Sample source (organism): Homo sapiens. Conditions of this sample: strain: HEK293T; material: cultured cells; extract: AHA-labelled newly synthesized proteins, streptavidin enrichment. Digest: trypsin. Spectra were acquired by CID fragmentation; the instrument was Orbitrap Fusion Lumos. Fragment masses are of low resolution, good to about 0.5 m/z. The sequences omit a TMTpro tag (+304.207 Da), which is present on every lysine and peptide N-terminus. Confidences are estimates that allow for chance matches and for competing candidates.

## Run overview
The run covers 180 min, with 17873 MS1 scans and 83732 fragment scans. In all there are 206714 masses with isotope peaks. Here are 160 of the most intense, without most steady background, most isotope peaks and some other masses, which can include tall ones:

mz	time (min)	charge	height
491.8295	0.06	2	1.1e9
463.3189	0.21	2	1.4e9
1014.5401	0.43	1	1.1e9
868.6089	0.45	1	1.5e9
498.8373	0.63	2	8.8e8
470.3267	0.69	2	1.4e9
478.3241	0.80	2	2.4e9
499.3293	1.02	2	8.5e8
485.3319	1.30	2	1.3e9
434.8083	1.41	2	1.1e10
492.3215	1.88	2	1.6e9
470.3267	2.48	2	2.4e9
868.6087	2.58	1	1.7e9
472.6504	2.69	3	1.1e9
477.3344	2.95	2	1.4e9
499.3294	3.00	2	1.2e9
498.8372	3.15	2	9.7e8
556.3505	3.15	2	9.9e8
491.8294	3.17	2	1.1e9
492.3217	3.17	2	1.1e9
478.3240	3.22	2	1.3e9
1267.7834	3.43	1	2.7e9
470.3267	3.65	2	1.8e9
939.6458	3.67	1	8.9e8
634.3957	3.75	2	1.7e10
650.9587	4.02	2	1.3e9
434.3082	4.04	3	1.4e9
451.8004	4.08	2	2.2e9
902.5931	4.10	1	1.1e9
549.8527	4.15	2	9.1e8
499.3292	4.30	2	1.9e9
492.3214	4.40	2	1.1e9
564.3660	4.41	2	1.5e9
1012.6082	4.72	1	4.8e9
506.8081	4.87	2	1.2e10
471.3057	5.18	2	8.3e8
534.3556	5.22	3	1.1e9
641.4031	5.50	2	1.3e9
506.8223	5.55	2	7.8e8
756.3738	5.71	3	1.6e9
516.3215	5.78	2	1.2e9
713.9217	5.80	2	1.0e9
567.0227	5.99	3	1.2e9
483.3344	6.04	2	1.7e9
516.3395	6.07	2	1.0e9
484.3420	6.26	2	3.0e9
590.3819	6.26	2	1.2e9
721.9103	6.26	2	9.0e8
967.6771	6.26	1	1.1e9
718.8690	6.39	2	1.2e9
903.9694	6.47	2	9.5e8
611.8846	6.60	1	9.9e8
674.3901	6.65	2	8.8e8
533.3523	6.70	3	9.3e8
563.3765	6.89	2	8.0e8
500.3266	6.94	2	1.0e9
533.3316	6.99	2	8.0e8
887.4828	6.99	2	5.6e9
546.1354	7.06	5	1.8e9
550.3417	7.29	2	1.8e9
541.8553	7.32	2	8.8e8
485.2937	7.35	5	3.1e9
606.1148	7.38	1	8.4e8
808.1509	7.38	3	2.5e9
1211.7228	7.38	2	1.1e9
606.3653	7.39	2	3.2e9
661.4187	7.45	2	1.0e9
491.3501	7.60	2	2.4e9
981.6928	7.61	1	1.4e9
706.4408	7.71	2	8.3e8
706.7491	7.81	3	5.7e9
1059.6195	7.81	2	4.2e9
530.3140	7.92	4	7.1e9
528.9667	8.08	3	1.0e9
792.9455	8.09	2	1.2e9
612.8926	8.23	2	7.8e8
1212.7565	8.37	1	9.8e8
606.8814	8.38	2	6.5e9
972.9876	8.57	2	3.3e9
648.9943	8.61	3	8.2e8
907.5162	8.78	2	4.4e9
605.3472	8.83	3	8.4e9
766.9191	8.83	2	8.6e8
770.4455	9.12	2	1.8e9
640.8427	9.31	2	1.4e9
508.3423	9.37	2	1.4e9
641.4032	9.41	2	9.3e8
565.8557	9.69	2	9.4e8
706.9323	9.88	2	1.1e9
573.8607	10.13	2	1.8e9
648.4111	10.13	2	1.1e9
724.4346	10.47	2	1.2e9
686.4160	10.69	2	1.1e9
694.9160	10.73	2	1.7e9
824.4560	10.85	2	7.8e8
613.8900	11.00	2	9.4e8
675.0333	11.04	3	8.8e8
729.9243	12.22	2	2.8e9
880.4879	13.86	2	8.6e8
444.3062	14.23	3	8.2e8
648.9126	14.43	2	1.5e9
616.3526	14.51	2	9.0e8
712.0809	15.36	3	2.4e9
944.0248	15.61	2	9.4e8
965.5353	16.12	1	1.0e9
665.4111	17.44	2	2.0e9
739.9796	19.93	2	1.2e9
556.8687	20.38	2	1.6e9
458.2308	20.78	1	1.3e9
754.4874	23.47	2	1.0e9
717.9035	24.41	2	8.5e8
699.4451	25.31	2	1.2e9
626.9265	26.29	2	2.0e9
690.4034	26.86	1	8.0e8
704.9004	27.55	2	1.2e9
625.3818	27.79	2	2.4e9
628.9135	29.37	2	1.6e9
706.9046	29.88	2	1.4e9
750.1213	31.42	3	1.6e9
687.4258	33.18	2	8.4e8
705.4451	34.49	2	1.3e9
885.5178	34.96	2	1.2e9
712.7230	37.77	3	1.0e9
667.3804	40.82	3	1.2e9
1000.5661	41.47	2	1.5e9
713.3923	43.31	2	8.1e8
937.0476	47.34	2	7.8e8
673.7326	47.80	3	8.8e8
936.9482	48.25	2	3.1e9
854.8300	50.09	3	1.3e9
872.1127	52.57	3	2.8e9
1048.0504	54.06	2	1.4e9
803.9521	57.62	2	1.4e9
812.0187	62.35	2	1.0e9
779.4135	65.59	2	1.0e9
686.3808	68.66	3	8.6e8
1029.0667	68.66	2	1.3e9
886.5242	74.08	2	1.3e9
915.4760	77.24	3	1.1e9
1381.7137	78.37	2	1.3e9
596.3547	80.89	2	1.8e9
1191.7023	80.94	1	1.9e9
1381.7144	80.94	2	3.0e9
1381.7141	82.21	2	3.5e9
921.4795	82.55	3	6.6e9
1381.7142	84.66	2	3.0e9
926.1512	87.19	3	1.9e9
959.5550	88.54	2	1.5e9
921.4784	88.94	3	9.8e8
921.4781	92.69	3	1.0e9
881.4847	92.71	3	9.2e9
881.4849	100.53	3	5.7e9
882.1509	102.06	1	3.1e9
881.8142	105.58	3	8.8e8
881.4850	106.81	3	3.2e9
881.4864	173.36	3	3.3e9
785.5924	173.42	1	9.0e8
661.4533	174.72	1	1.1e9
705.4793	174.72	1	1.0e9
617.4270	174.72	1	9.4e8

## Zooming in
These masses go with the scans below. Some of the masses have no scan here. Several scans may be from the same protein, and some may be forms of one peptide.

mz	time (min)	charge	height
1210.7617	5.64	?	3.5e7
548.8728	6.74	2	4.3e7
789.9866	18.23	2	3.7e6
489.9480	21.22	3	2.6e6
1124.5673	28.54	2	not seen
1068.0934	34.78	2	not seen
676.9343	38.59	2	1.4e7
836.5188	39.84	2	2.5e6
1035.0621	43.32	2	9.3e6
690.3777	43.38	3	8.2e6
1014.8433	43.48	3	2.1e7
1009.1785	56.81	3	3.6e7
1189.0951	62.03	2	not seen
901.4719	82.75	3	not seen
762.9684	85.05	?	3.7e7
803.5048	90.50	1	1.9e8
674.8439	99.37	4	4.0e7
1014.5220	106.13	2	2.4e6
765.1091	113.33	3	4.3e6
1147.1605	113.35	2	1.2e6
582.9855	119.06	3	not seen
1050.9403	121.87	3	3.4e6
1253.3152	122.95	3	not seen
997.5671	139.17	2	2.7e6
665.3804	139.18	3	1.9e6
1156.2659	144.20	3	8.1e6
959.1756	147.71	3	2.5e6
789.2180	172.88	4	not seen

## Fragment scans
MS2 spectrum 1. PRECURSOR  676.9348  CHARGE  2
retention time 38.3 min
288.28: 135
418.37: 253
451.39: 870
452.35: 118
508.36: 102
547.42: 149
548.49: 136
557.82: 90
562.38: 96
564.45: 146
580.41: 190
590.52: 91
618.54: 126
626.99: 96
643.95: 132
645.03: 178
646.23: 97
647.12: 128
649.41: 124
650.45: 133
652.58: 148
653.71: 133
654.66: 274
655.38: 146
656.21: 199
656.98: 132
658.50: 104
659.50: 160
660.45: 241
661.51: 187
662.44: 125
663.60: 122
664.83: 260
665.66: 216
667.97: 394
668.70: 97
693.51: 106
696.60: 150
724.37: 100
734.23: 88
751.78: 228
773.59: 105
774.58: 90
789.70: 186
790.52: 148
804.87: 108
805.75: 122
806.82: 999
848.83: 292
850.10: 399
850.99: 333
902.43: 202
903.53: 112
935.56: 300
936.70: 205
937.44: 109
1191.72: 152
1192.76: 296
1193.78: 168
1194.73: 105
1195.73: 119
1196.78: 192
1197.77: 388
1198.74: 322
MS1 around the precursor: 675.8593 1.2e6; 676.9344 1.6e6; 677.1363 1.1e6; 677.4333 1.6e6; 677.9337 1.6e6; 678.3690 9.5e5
Fragment annotation: -
Candidate sequences: no reliable match

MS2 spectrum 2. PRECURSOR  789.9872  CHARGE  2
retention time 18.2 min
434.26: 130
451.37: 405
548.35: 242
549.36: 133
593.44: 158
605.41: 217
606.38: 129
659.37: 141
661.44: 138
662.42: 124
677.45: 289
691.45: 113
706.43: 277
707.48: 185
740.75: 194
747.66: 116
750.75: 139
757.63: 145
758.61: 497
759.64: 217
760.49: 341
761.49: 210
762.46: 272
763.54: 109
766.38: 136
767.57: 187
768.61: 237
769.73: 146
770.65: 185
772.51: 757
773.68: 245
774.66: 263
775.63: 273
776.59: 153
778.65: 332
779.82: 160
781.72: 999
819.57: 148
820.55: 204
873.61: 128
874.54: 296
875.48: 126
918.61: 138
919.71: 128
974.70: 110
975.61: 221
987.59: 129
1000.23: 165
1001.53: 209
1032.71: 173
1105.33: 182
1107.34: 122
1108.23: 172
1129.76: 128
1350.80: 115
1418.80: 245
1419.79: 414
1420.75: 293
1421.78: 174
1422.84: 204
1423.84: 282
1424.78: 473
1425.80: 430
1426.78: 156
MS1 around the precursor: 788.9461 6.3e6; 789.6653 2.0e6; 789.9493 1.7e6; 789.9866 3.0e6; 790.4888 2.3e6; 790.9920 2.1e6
Fragment annotation:
451.37 y1 +K
605.41 y3 +GP
706.43 y4 +T
819.57 y5 +L
918.61 y6 +V
434.26 b1 +E
661.44 b3 +NL
760.49 b4 +V
873.61 b5 +L
974.70 b6 +T
548.35 b2 or y2
761.49 b4 M+1
Candidate sequences:
1. ENLVLTGPK (confidence 0.99)
Protein: 3'-5' RNA helicase YTHDC2 (YTHDC2, Q9H6S0)

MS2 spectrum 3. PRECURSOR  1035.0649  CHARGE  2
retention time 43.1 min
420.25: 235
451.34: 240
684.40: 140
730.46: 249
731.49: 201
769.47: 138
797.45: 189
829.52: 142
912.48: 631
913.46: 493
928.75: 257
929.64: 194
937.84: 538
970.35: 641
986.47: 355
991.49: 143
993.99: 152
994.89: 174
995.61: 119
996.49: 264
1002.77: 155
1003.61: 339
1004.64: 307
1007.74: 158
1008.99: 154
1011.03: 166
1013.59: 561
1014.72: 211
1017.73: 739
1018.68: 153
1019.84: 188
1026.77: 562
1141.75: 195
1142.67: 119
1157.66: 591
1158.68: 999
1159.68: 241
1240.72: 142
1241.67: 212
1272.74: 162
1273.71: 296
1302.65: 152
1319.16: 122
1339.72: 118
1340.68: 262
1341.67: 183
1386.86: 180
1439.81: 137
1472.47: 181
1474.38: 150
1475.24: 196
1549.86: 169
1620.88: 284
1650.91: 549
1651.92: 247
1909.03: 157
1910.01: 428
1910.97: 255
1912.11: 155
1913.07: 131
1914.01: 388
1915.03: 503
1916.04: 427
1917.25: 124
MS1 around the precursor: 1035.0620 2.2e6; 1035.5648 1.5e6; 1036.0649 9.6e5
Fragment annotation:
730.46 y7
829.52 y8 +V
1157.66 y11 +TQV
1272.74 y12 +D
420.25 b1 +D
684.40 b3 +TY
797.45 b4 +L
912.48 b5 +D
1013.59 b6 +T
1240.72 b8 +QV
1339.72 b9 +V
995.61 b6-H2O
996.49 b6-NH3
769.47 a4
1014.72 b6 M+1
Candidate sequences:
1. DTYLDTQVVGQTGVIR (confidence 0.99)
Protein: Transcription elongation factor SPT5 (SUPT5H, O00267)

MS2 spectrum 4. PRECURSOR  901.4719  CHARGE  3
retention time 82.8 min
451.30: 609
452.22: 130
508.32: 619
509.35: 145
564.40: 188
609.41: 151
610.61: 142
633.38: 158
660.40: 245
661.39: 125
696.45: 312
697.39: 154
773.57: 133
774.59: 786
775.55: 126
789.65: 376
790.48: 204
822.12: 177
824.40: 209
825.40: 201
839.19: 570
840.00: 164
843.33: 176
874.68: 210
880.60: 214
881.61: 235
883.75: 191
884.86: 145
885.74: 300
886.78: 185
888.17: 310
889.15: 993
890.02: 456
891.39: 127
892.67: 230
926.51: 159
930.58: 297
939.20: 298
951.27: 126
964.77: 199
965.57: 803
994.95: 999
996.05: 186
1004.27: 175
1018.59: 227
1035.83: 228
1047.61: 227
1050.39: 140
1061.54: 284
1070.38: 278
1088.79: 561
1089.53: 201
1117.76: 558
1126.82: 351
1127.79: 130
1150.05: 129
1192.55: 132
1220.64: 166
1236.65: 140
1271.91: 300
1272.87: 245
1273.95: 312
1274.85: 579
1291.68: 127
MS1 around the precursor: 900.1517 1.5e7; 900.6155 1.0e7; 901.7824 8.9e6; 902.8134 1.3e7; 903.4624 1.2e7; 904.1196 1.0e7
Fragment annotation:
451.30 y1 +K
508.32 y2 +G
609.41 y3 +T
696.45 y4 +S
926.51 y6 +TE
891.39 y14++
1061.54 y17++ +DQP
824.40 b4
1050.39 b6 +PE
1220.64 b8 +GI
789.65 b11++ +DLE
839.19 b12++ +V
939.20 b14++ +VT
1089.53 b7-H2O
1088.79 b17-H2O++
509.35 y2 M+1
697.39 y4 M+1
Candidate sequences:
1. FEDQPEGIDLEVVTESTGK isolated at M+1 (confidence 0.70)
Protein: Transcription elongation factor SPT5 (SUPT5H, O00267), if the peptide is right

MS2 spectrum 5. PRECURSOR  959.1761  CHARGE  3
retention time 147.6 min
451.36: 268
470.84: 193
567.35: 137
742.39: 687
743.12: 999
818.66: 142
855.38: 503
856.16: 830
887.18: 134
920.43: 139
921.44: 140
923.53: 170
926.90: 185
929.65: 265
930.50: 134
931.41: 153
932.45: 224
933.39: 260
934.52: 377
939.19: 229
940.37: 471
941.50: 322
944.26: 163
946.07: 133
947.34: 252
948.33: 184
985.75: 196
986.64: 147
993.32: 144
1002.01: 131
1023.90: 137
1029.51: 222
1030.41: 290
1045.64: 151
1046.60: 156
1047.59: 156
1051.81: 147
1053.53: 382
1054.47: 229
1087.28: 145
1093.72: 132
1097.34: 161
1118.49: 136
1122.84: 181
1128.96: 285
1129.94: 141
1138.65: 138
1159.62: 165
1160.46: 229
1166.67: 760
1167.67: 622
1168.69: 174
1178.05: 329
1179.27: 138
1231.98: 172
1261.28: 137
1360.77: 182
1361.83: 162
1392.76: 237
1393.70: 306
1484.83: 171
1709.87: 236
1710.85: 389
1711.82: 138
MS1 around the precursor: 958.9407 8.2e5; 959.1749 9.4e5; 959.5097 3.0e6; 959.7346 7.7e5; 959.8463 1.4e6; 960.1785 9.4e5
Fragment annotation:
933.39 y8
1046.60 y9 +L
1160.46 y11 +GG
742.39 y14++ +PPE
1709.87 y16 +PE
855.38 y16++
567.35 b2 +DF
940.37 b5 +PFE
470.84 b5++
1053.53 b6 +L
1166.67 b7 +I
1392.76 b9 +PE
887.18 b13++
1029.51 y9-NH3
1138.65 a7
941.50 b5 M+1
1054.47 b6 M+1
1167.67 b7 M+1
Candidate sequences:
1. DFPFELIPEPPEGGLPGPWALHR (confidence 0.90)
Protein: N-terminal kinase-like protein (SCYL1, Q96KG9)

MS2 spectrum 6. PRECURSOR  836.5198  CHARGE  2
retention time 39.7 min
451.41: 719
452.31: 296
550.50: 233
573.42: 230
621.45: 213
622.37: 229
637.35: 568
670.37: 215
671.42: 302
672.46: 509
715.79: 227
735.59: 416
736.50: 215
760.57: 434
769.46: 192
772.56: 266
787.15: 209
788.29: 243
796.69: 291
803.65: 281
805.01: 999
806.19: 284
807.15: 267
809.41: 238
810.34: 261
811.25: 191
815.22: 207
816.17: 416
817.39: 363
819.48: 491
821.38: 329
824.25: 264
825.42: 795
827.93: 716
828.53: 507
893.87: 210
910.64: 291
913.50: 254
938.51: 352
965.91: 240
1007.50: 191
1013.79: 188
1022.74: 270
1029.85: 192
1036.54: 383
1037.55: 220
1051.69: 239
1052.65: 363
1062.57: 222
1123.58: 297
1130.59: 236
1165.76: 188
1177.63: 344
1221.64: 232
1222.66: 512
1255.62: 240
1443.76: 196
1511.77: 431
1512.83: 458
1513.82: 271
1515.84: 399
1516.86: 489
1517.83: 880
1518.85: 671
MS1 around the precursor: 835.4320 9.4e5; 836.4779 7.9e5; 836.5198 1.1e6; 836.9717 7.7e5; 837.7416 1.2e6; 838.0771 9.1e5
Fragment annotation: -
Candidate sequences: not identified

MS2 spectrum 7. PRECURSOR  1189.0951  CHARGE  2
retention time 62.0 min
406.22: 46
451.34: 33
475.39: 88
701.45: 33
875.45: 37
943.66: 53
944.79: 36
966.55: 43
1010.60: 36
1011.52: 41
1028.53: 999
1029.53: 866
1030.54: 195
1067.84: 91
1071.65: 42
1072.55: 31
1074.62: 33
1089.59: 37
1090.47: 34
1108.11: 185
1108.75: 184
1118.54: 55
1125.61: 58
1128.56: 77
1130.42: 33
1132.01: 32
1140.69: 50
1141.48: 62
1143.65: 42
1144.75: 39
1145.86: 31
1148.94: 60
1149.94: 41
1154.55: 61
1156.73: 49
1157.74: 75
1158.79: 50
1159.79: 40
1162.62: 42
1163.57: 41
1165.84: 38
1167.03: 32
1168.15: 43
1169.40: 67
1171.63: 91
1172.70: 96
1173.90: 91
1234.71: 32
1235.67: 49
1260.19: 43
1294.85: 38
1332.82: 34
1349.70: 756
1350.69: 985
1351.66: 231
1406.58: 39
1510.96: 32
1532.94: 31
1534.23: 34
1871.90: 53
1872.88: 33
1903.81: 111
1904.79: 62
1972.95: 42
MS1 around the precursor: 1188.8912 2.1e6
Fragment annotation:
406.22 y4
1028.53 y10
1143.65 y11 +D
475.39 b2 +GI
701.45 b4 +PE
943.66 b6 +LE
1071.65 b7 +Q
1234.71 b8 +Y
1349.70 b9 +D
1010.60 y10-H2O
1011.52 y10-NH3
1125.61 y11-H2O
1332.82 b9-NH3
944.79 b6 M+1
1072.55 b7 M+1
Candidate sequences:
1. GIPELEQYDPPELADSSGR (confidence 0.90)
Protein: N-terminal kinase-like protein (SCYL1, Q96KG9)

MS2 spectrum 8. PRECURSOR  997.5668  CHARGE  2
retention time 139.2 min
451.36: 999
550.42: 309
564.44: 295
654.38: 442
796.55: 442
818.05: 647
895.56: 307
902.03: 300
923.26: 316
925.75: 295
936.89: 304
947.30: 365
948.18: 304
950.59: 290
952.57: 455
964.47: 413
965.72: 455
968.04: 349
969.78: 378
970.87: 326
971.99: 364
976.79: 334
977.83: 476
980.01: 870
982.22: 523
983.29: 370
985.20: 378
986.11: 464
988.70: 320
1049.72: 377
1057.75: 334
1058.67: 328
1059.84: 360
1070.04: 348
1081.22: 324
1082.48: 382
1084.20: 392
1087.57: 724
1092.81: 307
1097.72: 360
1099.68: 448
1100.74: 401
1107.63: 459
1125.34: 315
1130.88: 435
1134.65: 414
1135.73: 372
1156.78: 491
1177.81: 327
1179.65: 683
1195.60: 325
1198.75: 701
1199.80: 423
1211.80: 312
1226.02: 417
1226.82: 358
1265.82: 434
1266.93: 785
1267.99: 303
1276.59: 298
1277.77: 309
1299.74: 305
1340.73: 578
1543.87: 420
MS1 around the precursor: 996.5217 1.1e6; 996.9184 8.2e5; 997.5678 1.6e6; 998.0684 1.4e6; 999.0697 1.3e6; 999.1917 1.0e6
Fragment annotation:
451.36 y1 +K
564.44 y2 +L
796.55 y4 +TM
895.56 y5 +V
1156.78 y7 +NF
1340.73 y9 +AL
654.38 b3 +SFD
952.57 b6 +ALN
1099.68 b7 +F
1198.75 b8 +V
1299.74 b9 +T
1543.87 b11 +ML
988.70 precursor-H2O++
1199.80 b8 M+1
Candidate sequences:
1. SFDALNFVTMLK (confidence 0.99)
Protein: 3'-5' RNA helicase YTHDC2 (YTHDC2, Q9H6S0)

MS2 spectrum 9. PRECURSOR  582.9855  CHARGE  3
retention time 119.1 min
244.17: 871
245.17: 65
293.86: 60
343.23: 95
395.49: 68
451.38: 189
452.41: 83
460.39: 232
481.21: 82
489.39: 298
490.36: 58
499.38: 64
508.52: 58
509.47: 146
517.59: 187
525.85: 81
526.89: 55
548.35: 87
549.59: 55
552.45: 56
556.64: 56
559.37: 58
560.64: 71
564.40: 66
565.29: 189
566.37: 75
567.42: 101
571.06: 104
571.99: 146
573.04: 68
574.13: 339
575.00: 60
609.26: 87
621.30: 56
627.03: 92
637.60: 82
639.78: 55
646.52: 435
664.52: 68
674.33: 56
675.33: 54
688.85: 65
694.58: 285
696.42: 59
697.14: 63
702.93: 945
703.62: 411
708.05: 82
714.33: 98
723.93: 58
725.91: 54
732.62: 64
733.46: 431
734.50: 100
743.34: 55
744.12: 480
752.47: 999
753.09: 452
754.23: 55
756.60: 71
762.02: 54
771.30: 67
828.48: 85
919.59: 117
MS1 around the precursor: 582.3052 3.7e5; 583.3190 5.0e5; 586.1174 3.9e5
Fragment annotation:
244.17 y2 +PQ
343.23 y3 +V
714.33 y6 +EEI
828.48 y7 +N
489.39 b2 +AL
733.46 b4 +PF
919.59 b5 +W
460.39 b5++
517.59 b6++ +N
646.52 b8++ +EE
702.93 b9++ +I
752.47 b10++ +V
567.42 y5-H2O
696.42 y6-H2O
637.60 b8-H2O++
490.36 b2 M+1
734.50 b4 M+1
Candidate sequences:
1. ALPFWNEEIVPQ (confidence 0.99)
Protein: Phosphoglycerate mutase 1 (PGAM1, P18669) (or a close relative)

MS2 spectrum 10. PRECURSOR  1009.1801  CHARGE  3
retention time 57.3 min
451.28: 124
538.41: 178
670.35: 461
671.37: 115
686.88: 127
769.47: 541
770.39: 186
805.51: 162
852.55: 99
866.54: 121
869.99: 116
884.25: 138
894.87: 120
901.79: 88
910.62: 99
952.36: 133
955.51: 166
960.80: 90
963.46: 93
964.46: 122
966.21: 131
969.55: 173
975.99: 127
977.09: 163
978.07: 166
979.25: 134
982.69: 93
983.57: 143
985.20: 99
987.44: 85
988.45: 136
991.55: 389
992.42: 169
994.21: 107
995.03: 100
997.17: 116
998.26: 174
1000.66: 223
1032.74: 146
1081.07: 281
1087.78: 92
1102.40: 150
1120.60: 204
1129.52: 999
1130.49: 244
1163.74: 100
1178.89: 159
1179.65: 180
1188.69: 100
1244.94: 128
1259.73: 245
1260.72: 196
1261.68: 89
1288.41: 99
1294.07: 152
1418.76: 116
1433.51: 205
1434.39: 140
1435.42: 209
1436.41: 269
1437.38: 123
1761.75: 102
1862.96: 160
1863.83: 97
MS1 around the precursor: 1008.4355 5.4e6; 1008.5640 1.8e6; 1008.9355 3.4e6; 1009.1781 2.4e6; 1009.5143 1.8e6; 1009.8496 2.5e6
Fragment annotation:
451.28 y1 +K
538.41 y2 +S
852.55 y5 +SNI
1259.73 y8 +PFY
983.57 y14++
1129.52 y17++ +PPP
1178.89 y18++ +V
670.35 b3 +SYD
769.47 b4 +V
866.54 b5 +P
963.46 b6 +P
884.25 b13++
1087.78 b16++ +PFY
1244.94 b19++ +SNI
1288.41 b20++ +S
997.17 b15-H2O++
671.37 b3 M+1
770.39 b4 M+1
1260.72 y8 M+1
Candidate sequences:
1. SYDVPPPPMEPDHPFYSNISK (confidence 0.99)
Protein: Phosphoglycerate mutase 1 (PGAM1, P18669) (or a close relative)

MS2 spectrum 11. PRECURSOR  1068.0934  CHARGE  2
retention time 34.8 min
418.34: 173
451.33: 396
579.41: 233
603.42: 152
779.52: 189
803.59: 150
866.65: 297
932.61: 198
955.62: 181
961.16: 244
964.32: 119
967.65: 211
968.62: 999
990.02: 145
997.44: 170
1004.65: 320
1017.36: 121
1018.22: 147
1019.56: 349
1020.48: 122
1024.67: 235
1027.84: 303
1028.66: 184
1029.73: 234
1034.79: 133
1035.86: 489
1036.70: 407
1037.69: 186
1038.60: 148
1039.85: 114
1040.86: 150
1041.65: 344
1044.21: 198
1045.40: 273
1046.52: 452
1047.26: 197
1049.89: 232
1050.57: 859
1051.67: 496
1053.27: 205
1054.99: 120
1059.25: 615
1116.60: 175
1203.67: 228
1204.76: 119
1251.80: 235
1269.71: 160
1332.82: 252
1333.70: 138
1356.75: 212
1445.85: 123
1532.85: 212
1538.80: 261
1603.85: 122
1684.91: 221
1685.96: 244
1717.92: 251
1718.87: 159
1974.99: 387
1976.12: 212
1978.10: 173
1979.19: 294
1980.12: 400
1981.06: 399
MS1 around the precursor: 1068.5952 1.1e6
Fragment annotation:
451.33 y1 +K
579.41 y2 +Q
779.52 y4 +SI
866.65 y5 +S
1029.73 y6 +Y
1116.60 y7 +S
1203.67 y8 +S
1332.82 y9 +E
1445.85 y10 +I
1532.85 y11 +S
1717.92 y13 +GQ
418.34 b1 +L
603.42 b3 +GQ
803.59 b5 +SI
932.61 b6 +E
1019.56 b7 +S
1269.71 b9 +SY
1356.75 b10 +S
1684.91 b13 +SIQ
1538.80 b12-H2O
1059.25 precursor-H2O++
1020.48 b7 M+1
1204.76 y8 M+1
1333.70 y9 M+1
1685.96 b13 M+1
1718.87 y13 M+1
Candidate sequences:
1. LGQSIESSYSSIQK (confidence 0.99)
Protein: Anaphase-promoting complex subunit 4 (ANAPC4, Q9UJX5)

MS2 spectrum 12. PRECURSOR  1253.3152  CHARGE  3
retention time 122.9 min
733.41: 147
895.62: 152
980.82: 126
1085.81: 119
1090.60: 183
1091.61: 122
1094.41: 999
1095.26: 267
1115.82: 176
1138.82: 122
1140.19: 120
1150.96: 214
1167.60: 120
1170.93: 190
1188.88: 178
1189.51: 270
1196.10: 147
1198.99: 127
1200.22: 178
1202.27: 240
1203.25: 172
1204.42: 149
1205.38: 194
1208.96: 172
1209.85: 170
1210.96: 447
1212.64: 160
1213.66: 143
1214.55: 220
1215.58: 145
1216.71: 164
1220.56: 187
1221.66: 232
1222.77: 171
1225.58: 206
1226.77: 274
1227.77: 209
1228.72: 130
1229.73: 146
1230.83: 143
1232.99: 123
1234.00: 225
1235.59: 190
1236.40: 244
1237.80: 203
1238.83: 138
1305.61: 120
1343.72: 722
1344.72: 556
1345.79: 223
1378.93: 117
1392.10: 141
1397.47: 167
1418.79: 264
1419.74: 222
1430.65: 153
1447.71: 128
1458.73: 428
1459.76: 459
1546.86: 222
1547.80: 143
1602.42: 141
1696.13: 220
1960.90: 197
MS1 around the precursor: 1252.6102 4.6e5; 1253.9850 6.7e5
Fragment annotation:
1189.51 y10
1343.72 y12 +PG
1458.73 y13 +D
1170.93 y21++
733.41 b4
1090.60 b7 +TQQ
1305.61 b9 +NT
1418.79 b10 +I
1546.86 b11 +Q
980.82 b15++
1094.41 b17++ +NL
1150.96 b18++ +L
1091.61 b7 M+1
1344.72 y12 M+1
1419.74 b10 M+1
1459.76 y13 M+1
1547.80 b11 M+1
Candidate sequences:
1. EDAITQQNTIQNEAVNLLDPGSSYLLQEPPR (confidence 0.90)
Protein: PRKC apoptosis WT1 regulator protein (PAWR, Q96IZ0)

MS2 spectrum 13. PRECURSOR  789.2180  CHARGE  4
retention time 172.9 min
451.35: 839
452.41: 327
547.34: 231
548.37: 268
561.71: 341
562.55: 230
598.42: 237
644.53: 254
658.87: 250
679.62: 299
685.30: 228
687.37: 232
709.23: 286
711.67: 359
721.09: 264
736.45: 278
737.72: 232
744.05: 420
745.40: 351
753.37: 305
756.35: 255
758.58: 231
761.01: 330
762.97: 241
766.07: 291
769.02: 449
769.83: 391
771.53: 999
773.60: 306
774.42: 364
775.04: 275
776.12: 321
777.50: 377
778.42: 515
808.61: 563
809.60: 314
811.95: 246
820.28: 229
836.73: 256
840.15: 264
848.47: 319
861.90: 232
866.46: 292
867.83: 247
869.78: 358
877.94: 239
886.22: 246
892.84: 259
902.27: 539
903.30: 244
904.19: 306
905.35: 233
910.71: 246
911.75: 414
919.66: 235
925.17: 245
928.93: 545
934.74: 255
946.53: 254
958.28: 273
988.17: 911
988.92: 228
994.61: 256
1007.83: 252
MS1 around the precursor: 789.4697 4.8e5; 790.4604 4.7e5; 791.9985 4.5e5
Fragment annotation:
451.35 y1 +K
598.42 y2 +F
711.67 y3 +L
808.61 y4 +P
869.78 y14++
1007.83 y16++ +FE
452.41 y1 M+1
809.60 y4 M+1
Candidate sequences:
1. VLPQLLTAFEFGNAGAVVLTPLFK (confidence 0.90)
Protein: N-terminal kinase-like protein (SCYL1, Q96KG9)

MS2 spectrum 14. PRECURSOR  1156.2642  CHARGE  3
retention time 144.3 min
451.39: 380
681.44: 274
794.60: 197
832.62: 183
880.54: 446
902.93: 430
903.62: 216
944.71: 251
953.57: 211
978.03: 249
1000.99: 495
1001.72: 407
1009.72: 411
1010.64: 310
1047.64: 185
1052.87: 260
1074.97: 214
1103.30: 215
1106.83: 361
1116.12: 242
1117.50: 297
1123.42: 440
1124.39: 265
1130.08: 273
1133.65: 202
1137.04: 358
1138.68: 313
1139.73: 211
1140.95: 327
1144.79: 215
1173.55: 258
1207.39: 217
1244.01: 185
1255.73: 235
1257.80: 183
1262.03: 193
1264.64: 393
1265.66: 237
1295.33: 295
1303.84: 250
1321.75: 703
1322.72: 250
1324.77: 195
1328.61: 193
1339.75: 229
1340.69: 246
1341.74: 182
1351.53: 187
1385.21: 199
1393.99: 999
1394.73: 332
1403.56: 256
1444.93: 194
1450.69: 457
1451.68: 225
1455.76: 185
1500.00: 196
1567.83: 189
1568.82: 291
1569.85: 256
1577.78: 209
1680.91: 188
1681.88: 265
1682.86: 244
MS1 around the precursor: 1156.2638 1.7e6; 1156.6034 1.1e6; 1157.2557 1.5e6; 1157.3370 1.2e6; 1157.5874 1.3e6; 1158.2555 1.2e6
Fragment annotation:
451.39 y1 +K
681.44 y3 +TE
794.60 y4 +L
1009.72 y6 +SQ
1255.73 y8 +VF
832.62 b5
1340.69 b9
1455.76 b10 +D
1568.82 b11 +L
1681.88 b12 +L
1106.83 b18++
1393.99 b23++
1138.68 y7-H2O
1010.64 y6 M+1
1139.73 y7-H2O M+1
1341.74 b9 M+1
1569.85 b11 M+1
1682.86 b12 M+1
Candidate sequences:
1. TVLN(deam)VTDEYDLLDDGGDAVFSQLTEK (confidence 0.65)
2. TVLNVTDEYDLLDDGGDAVFSQLTEK isolated at M+1 (confidence 0.10)
Protein: 3'-5' RNA helicase YTHDC2 (YTHDC2, Q9H6S0), if the peptide is right

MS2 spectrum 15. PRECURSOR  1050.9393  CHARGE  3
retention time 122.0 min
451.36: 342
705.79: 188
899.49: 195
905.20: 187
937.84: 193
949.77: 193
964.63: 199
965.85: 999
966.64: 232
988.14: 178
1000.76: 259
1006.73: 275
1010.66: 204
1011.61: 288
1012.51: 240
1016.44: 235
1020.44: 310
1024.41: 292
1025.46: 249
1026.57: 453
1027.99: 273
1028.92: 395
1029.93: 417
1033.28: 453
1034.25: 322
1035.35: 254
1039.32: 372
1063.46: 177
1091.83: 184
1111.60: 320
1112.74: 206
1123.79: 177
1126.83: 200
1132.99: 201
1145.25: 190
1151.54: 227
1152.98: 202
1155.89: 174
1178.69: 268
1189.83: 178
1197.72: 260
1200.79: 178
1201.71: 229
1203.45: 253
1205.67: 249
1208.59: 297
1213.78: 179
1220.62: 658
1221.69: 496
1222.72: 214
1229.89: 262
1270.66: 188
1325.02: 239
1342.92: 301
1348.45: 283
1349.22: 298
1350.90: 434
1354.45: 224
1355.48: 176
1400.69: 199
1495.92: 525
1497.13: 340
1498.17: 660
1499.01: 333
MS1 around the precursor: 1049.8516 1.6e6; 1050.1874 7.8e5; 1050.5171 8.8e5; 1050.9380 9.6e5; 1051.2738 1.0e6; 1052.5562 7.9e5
Fragment annotation:
451.36 y1 +K
1123.79 y7
1220.62 y8 +P
905.20 y11++ +GVK
1020.44 y13++ +TE
1205.67 y17++
1270.66 y18++ +M
899.49 b6
1111.60 b8 +VI
965.85 b13++
1155.89 b17-H2O++
1112.74 b8 M+1
1221.69 y8 M+1
Candidate sequences:
1. SFAMSAVITEGVKPTLSELEK isolated at M+1 (confidence 0.40)
Protein: Transcription elongation factor SPT5 (SUPT5H, O00267), if the peptide is right

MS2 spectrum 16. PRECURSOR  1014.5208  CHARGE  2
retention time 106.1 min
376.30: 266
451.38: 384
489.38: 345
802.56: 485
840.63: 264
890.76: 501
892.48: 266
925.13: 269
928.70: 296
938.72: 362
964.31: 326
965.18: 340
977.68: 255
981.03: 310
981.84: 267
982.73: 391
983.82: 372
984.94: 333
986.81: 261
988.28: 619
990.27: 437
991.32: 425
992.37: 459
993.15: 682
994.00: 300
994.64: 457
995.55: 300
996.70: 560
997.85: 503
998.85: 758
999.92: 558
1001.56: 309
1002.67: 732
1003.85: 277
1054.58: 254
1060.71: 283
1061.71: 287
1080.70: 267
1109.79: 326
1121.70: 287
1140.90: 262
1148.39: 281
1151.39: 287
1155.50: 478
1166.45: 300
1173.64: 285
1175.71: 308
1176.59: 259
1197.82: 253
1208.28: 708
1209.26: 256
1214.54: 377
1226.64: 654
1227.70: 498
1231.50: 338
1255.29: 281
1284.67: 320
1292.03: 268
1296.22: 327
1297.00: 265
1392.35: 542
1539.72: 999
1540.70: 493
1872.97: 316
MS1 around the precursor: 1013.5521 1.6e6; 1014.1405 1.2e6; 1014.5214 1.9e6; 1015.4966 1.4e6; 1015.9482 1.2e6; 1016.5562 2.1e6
Fragment annotation:
1226.64 y9
1539.72 y12 +PTD
376.30 b1 +A
489.38 b2 +L
802.56 b5 +PTD
1214.54 b8 +WLI
1227.70 y9 M+1
1540.70 y12 M+1
Candidate sequences:
1. ALPTDWLIYDEMTR (confidence 0.90)
Protein: 3'-5' RNA helicase YTHDC2 (YTHDC2, Q9H6S0)

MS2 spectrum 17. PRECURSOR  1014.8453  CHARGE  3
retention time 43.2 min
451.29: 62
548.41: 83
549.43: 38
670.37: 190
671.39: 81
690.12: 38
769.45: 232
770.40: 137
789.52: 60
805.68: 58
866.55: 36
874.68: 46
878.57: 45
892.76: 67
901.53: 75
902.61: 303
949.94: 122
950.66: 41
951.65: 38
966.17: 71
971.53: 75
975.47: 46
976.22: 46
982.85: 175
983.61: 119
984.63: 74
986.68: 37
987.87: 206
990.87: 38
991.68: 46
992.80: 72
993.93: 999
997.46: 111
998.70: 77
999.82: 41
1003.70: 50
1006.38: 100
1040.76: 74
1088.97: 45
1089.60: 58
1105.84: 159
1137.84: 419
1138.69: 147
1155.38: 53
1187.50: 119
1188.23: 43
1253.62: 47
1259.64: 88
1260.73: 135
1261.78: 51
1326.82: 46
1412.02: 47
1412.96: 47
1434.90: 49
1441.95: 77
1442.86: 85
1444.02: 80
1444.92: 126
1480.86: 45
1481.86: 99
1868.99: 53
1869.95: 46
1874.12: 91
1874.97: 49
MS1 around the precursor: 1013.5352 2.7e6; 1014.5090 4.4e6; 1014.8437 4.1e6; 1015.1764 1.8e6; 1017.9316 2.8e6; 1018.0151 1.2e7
Compared with scan 10, this peptide measures about 17.00 Da heavier. Recurring here: that scan's b3, b4, b5 and y1. Moved by the same mass, divided by the ion's charge: that scan's y17++ to 1137.84.
Fragment annotation:
451.29 y1 +K
1260.73 y8
805.68 y11++ +PDH
1040.76 y15++
1088.97 y16++ +P
1137.84 y17++ +P
670.37 b3 +SYD
769.45 b4 +V
866.55 b5 +P
1868.99 y13-NH3
1187.50 y18++ or b18-H2O++
671.39 b3 M+1
770.40 b4 M+1
1261.78 y8 M+1
1869.95 y13-NH3 M+1
Candidate sequences:
1. SYDVPPPPM(ox)EPDHPFYSN(deam)ISK (confidence 0.55)
Protein: Phosphoglycerate mutase 1 (PGAM1, P18669) (or a close relative), if the peptide is right

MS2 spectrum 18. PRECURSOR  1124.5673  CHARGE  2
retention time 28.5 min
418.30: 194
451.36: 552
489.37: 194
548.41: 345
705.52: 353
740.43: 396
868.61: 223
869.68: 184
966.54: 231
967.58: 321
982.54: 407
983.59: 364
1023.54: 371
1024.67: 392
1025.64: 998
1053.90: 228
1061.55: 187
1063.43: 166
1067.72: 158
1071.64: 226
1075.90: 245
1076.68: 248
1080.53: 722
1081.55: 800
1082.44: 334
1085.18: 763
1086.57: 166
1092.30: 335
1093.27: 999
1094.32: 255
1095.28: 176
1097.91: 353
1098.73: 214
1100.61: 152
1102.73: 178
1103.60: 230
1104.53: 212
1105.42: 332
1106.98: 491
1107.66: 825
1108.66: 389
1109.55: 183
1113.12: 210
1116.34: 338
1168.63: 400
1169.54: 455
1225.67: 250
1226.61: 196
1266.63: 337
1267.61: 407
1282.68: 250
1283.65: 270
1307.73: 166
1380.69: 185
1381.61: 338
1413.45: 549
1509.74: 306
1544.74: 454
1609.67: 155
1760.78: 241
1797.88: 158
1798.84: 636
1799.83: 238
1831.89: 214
Fragment annotation:
451.36 y1 +K
740.43 y4 +SSD
966.54 y6 +PE
1023.54 y7 +G
1080.53 y8 +G
1266.63 y9 +W
1380.69 y10 +N
418.30 b1 +L
489.37 b2 +A
705.52 b4 +SE
868.61 b5 +Y
982.54 b6 +N
1168.63 b7 +W
1225.67 b8 +G
1282.68 b9 +G
1797.88 b14
548.41 a3
1226.61 b8 M+1
Candidate sequences:
1. LASEYNWGGPESSDK (confidence 0.99)
Protein: N-terminal kinase-like protein (SCYL1, Q96KG9)

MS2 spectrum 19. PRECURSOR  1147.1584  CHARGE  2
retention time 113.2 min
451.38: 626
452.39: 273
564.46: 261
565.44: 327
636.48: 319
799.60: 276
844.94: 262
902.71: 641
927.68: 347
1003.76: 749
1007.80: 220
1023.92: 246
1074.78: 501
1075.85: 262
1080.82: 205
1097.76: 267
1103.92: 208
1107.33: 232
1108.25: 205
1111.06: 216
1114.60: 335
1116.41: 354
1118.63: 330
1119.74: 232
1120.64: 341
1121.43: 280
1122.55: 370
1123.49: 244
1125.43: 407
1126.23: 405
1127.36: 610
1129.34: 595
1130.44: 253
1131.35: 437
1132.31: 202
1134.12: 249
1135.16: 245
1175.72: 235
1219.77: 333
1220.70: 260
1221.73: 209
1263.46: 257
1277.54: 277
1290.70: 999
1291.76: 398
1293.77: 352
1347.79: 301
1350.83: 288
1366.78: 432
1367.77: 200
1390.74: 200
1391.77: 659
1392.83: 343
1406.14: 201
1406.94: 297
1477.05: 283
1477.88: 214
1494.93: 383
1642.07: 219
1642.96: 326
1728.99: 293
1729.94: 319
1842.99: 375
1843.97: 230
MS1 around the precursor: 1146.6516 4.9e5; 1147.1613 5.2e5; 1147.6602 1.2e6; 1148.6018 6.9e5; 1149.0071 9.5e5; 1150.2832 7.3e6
Fragment annotation:
451.38 y1 +K
564.46 y2 +I
902.71 y5 +PLQ
1003.76 y6 +T
1118.63 y7 +D
1219.77 y8 +T
1366.78 y9 +F
1494.93 y10 +Q
1728.99 y12 +AY
565.44 b2 +FI
636.48 b3 +A
799.60 b4 +Y
927.68 b5 +Q
1074.78 b6 +F
1175.72 b7 +T
1290.70 b8 +D
1391.77 b9 +T
1842.99 b13
1075.85 b6 M+1
1119.74 y7 M+1
1220.70 y8 M+1
1291.76 b8 M+1
1367.77 y9 M+1
1392.83 b9 M+1
1843.97 b13 M+1
Candidate sequences:
1. FIAYQFTDTPLQIK (confidence 0.99)
Protein: Transcription elongation factor SPT5 (SUPT5H, O00267)

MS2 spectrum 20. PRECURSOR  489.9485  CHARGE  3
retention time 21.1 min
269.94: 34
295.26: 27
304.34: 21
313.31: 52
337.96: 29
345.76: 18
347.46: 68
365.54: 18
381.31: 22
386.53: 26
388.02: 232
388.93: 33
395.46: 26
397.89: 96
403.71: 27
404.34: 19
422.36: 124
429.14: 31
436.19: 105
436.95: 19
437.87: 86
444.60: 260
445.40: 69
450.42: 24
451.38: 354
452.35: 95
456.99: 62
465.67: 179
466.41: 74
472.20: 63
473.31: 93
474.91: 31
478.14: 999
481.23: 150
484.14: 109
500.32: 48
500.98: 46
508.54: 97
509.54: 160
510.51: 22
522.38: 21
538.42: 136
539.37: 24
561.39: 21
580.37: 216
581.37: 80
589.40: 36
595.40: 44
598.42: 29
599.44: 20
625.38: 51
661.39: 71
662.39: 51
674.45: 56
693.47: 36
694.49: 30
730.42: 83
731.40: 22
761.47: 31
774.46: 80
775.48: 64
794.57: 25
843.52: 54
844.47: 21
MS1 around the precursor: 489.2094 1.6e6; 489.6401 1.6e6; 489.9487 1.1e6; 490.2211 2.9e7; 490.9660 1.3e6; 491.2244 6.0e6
Fragment annotation:
451.38 y1 +K
538.42 y2 +S
625.38 y3 +S
730.42 b3 +FYD
843.52 b4 +L
422.36 b4++
465.67 b5++ +S
509.54 b6++ +S
484.14 precursor-H2O+++
539.37 y2 M+1
731.40 b3 M+1
844.47 b4 M+1
Candidate sequences:
1. FYDLSSK (confidence 0.75)

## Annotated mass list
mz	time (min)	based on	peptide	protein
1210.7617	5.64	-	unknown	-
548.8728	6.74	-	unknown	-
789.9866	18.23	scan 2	ENLVLTGPK	YTHDC2
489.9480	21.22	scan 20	FYDLSSK (uncertain)	-
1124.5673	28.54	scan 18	LASEYNWGGPESSDK	SCYL1
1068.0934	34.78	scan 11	LGQSIESSYSSIQK	ANAPC4
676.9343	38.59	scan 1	unknown	-
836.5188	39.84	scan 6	unknown	-
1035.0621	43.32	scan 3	DTYLDTQVVGQTGVIR	SUPT5H
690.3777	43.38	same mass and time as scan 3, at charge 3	DTYLDTQVVGQTGVIR	SUPT5H
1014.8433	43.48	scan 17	SYDVPPPPM(ox)EPDHPFYSN(deam)ISK (uncertain)	PGAM1 (or a close relative), if the peptide is right
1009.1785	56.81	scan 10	SYDVPPPPMEPDHPFYSNISK	PGAM1 (or a close relative)
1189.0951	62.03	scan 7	GIPELEQYDPPELADSSGR	SCYL1
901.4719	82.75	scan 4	FEDQPEGIDLEVVTESTGK isolated at M+1 (uncertain)	SUPT5H, if the peptide is right
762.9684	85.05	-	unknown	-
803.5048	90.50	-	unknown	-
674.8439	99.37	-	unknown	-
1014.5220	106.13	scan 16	ALPTDWLIYDEMTR	YTHDC2
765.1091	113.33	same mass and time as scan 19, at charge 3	FIAYQFTDTPLQIK	SUPT5H
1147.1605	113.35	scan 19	FIAYQFTDTPLQIK	SUPT5H
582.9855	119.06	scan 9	ALPFWNEEIVPQ	PGAM1 (or a close relative)
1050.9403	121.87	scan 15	SFAMSAVITEGVKPTLSELEK isolated at M+1 (only a guess)	SUPT5H, if the peptide is right
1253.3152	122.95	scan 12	EDAITQQNTIQNEAVNLLDPGSSYLLQEPPR	PAWR
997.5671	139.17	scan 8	SFDALNFVTMLK	YTHDC2
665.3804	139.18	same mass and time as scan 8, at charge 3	SFDALNFVTMLK	YTHDC2
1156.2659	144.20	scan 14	TVLN(deam)VTDEYDLLDDGGDAVFSQLTEK (uncertain)	YTHDC2, if the peptide is right
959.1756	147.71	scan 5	DFPFELIPEPPEGGLPGPWALHR	SCYL1
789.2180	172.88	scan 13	VLPQLLTAFEFGNAGAVVLTPLFK	SCYL1

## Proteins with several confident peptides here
- Scans 2, 8 and 16: 3 peptides of 3'-5' RNA helicase YTHDC2 (YTHDC2, Q9H6S0). These scans cover residues 713-724, 989-997 and 1029-1042 of its 1430 residues. Scan 14 may belong here too.
- Scans 3 and 19: 2 peptides of Transcription elongation factor SPT5 (SUPT5H, O00267). These scans cover residues 200-213 and 990-1005 of its 1087 residues. Scans 4 and 15 may belong here too.
- Scans 5, 7, 13 and 18: 4 peptides of N-terminal kinase-like protein (SCYL1, Q96KG9). These scans cover residues 11-33, 177-195, 313-336 and 721-735 of its 808 residues.
- Scans 9 and 10: 2 peptides of Phosphoglycerate mutase 1 (PGAM1, P18669). These scans cover residues 118-138 and 163-174 of its 254 residues. Each could also come from a close relative. Scan 17 may belong here too.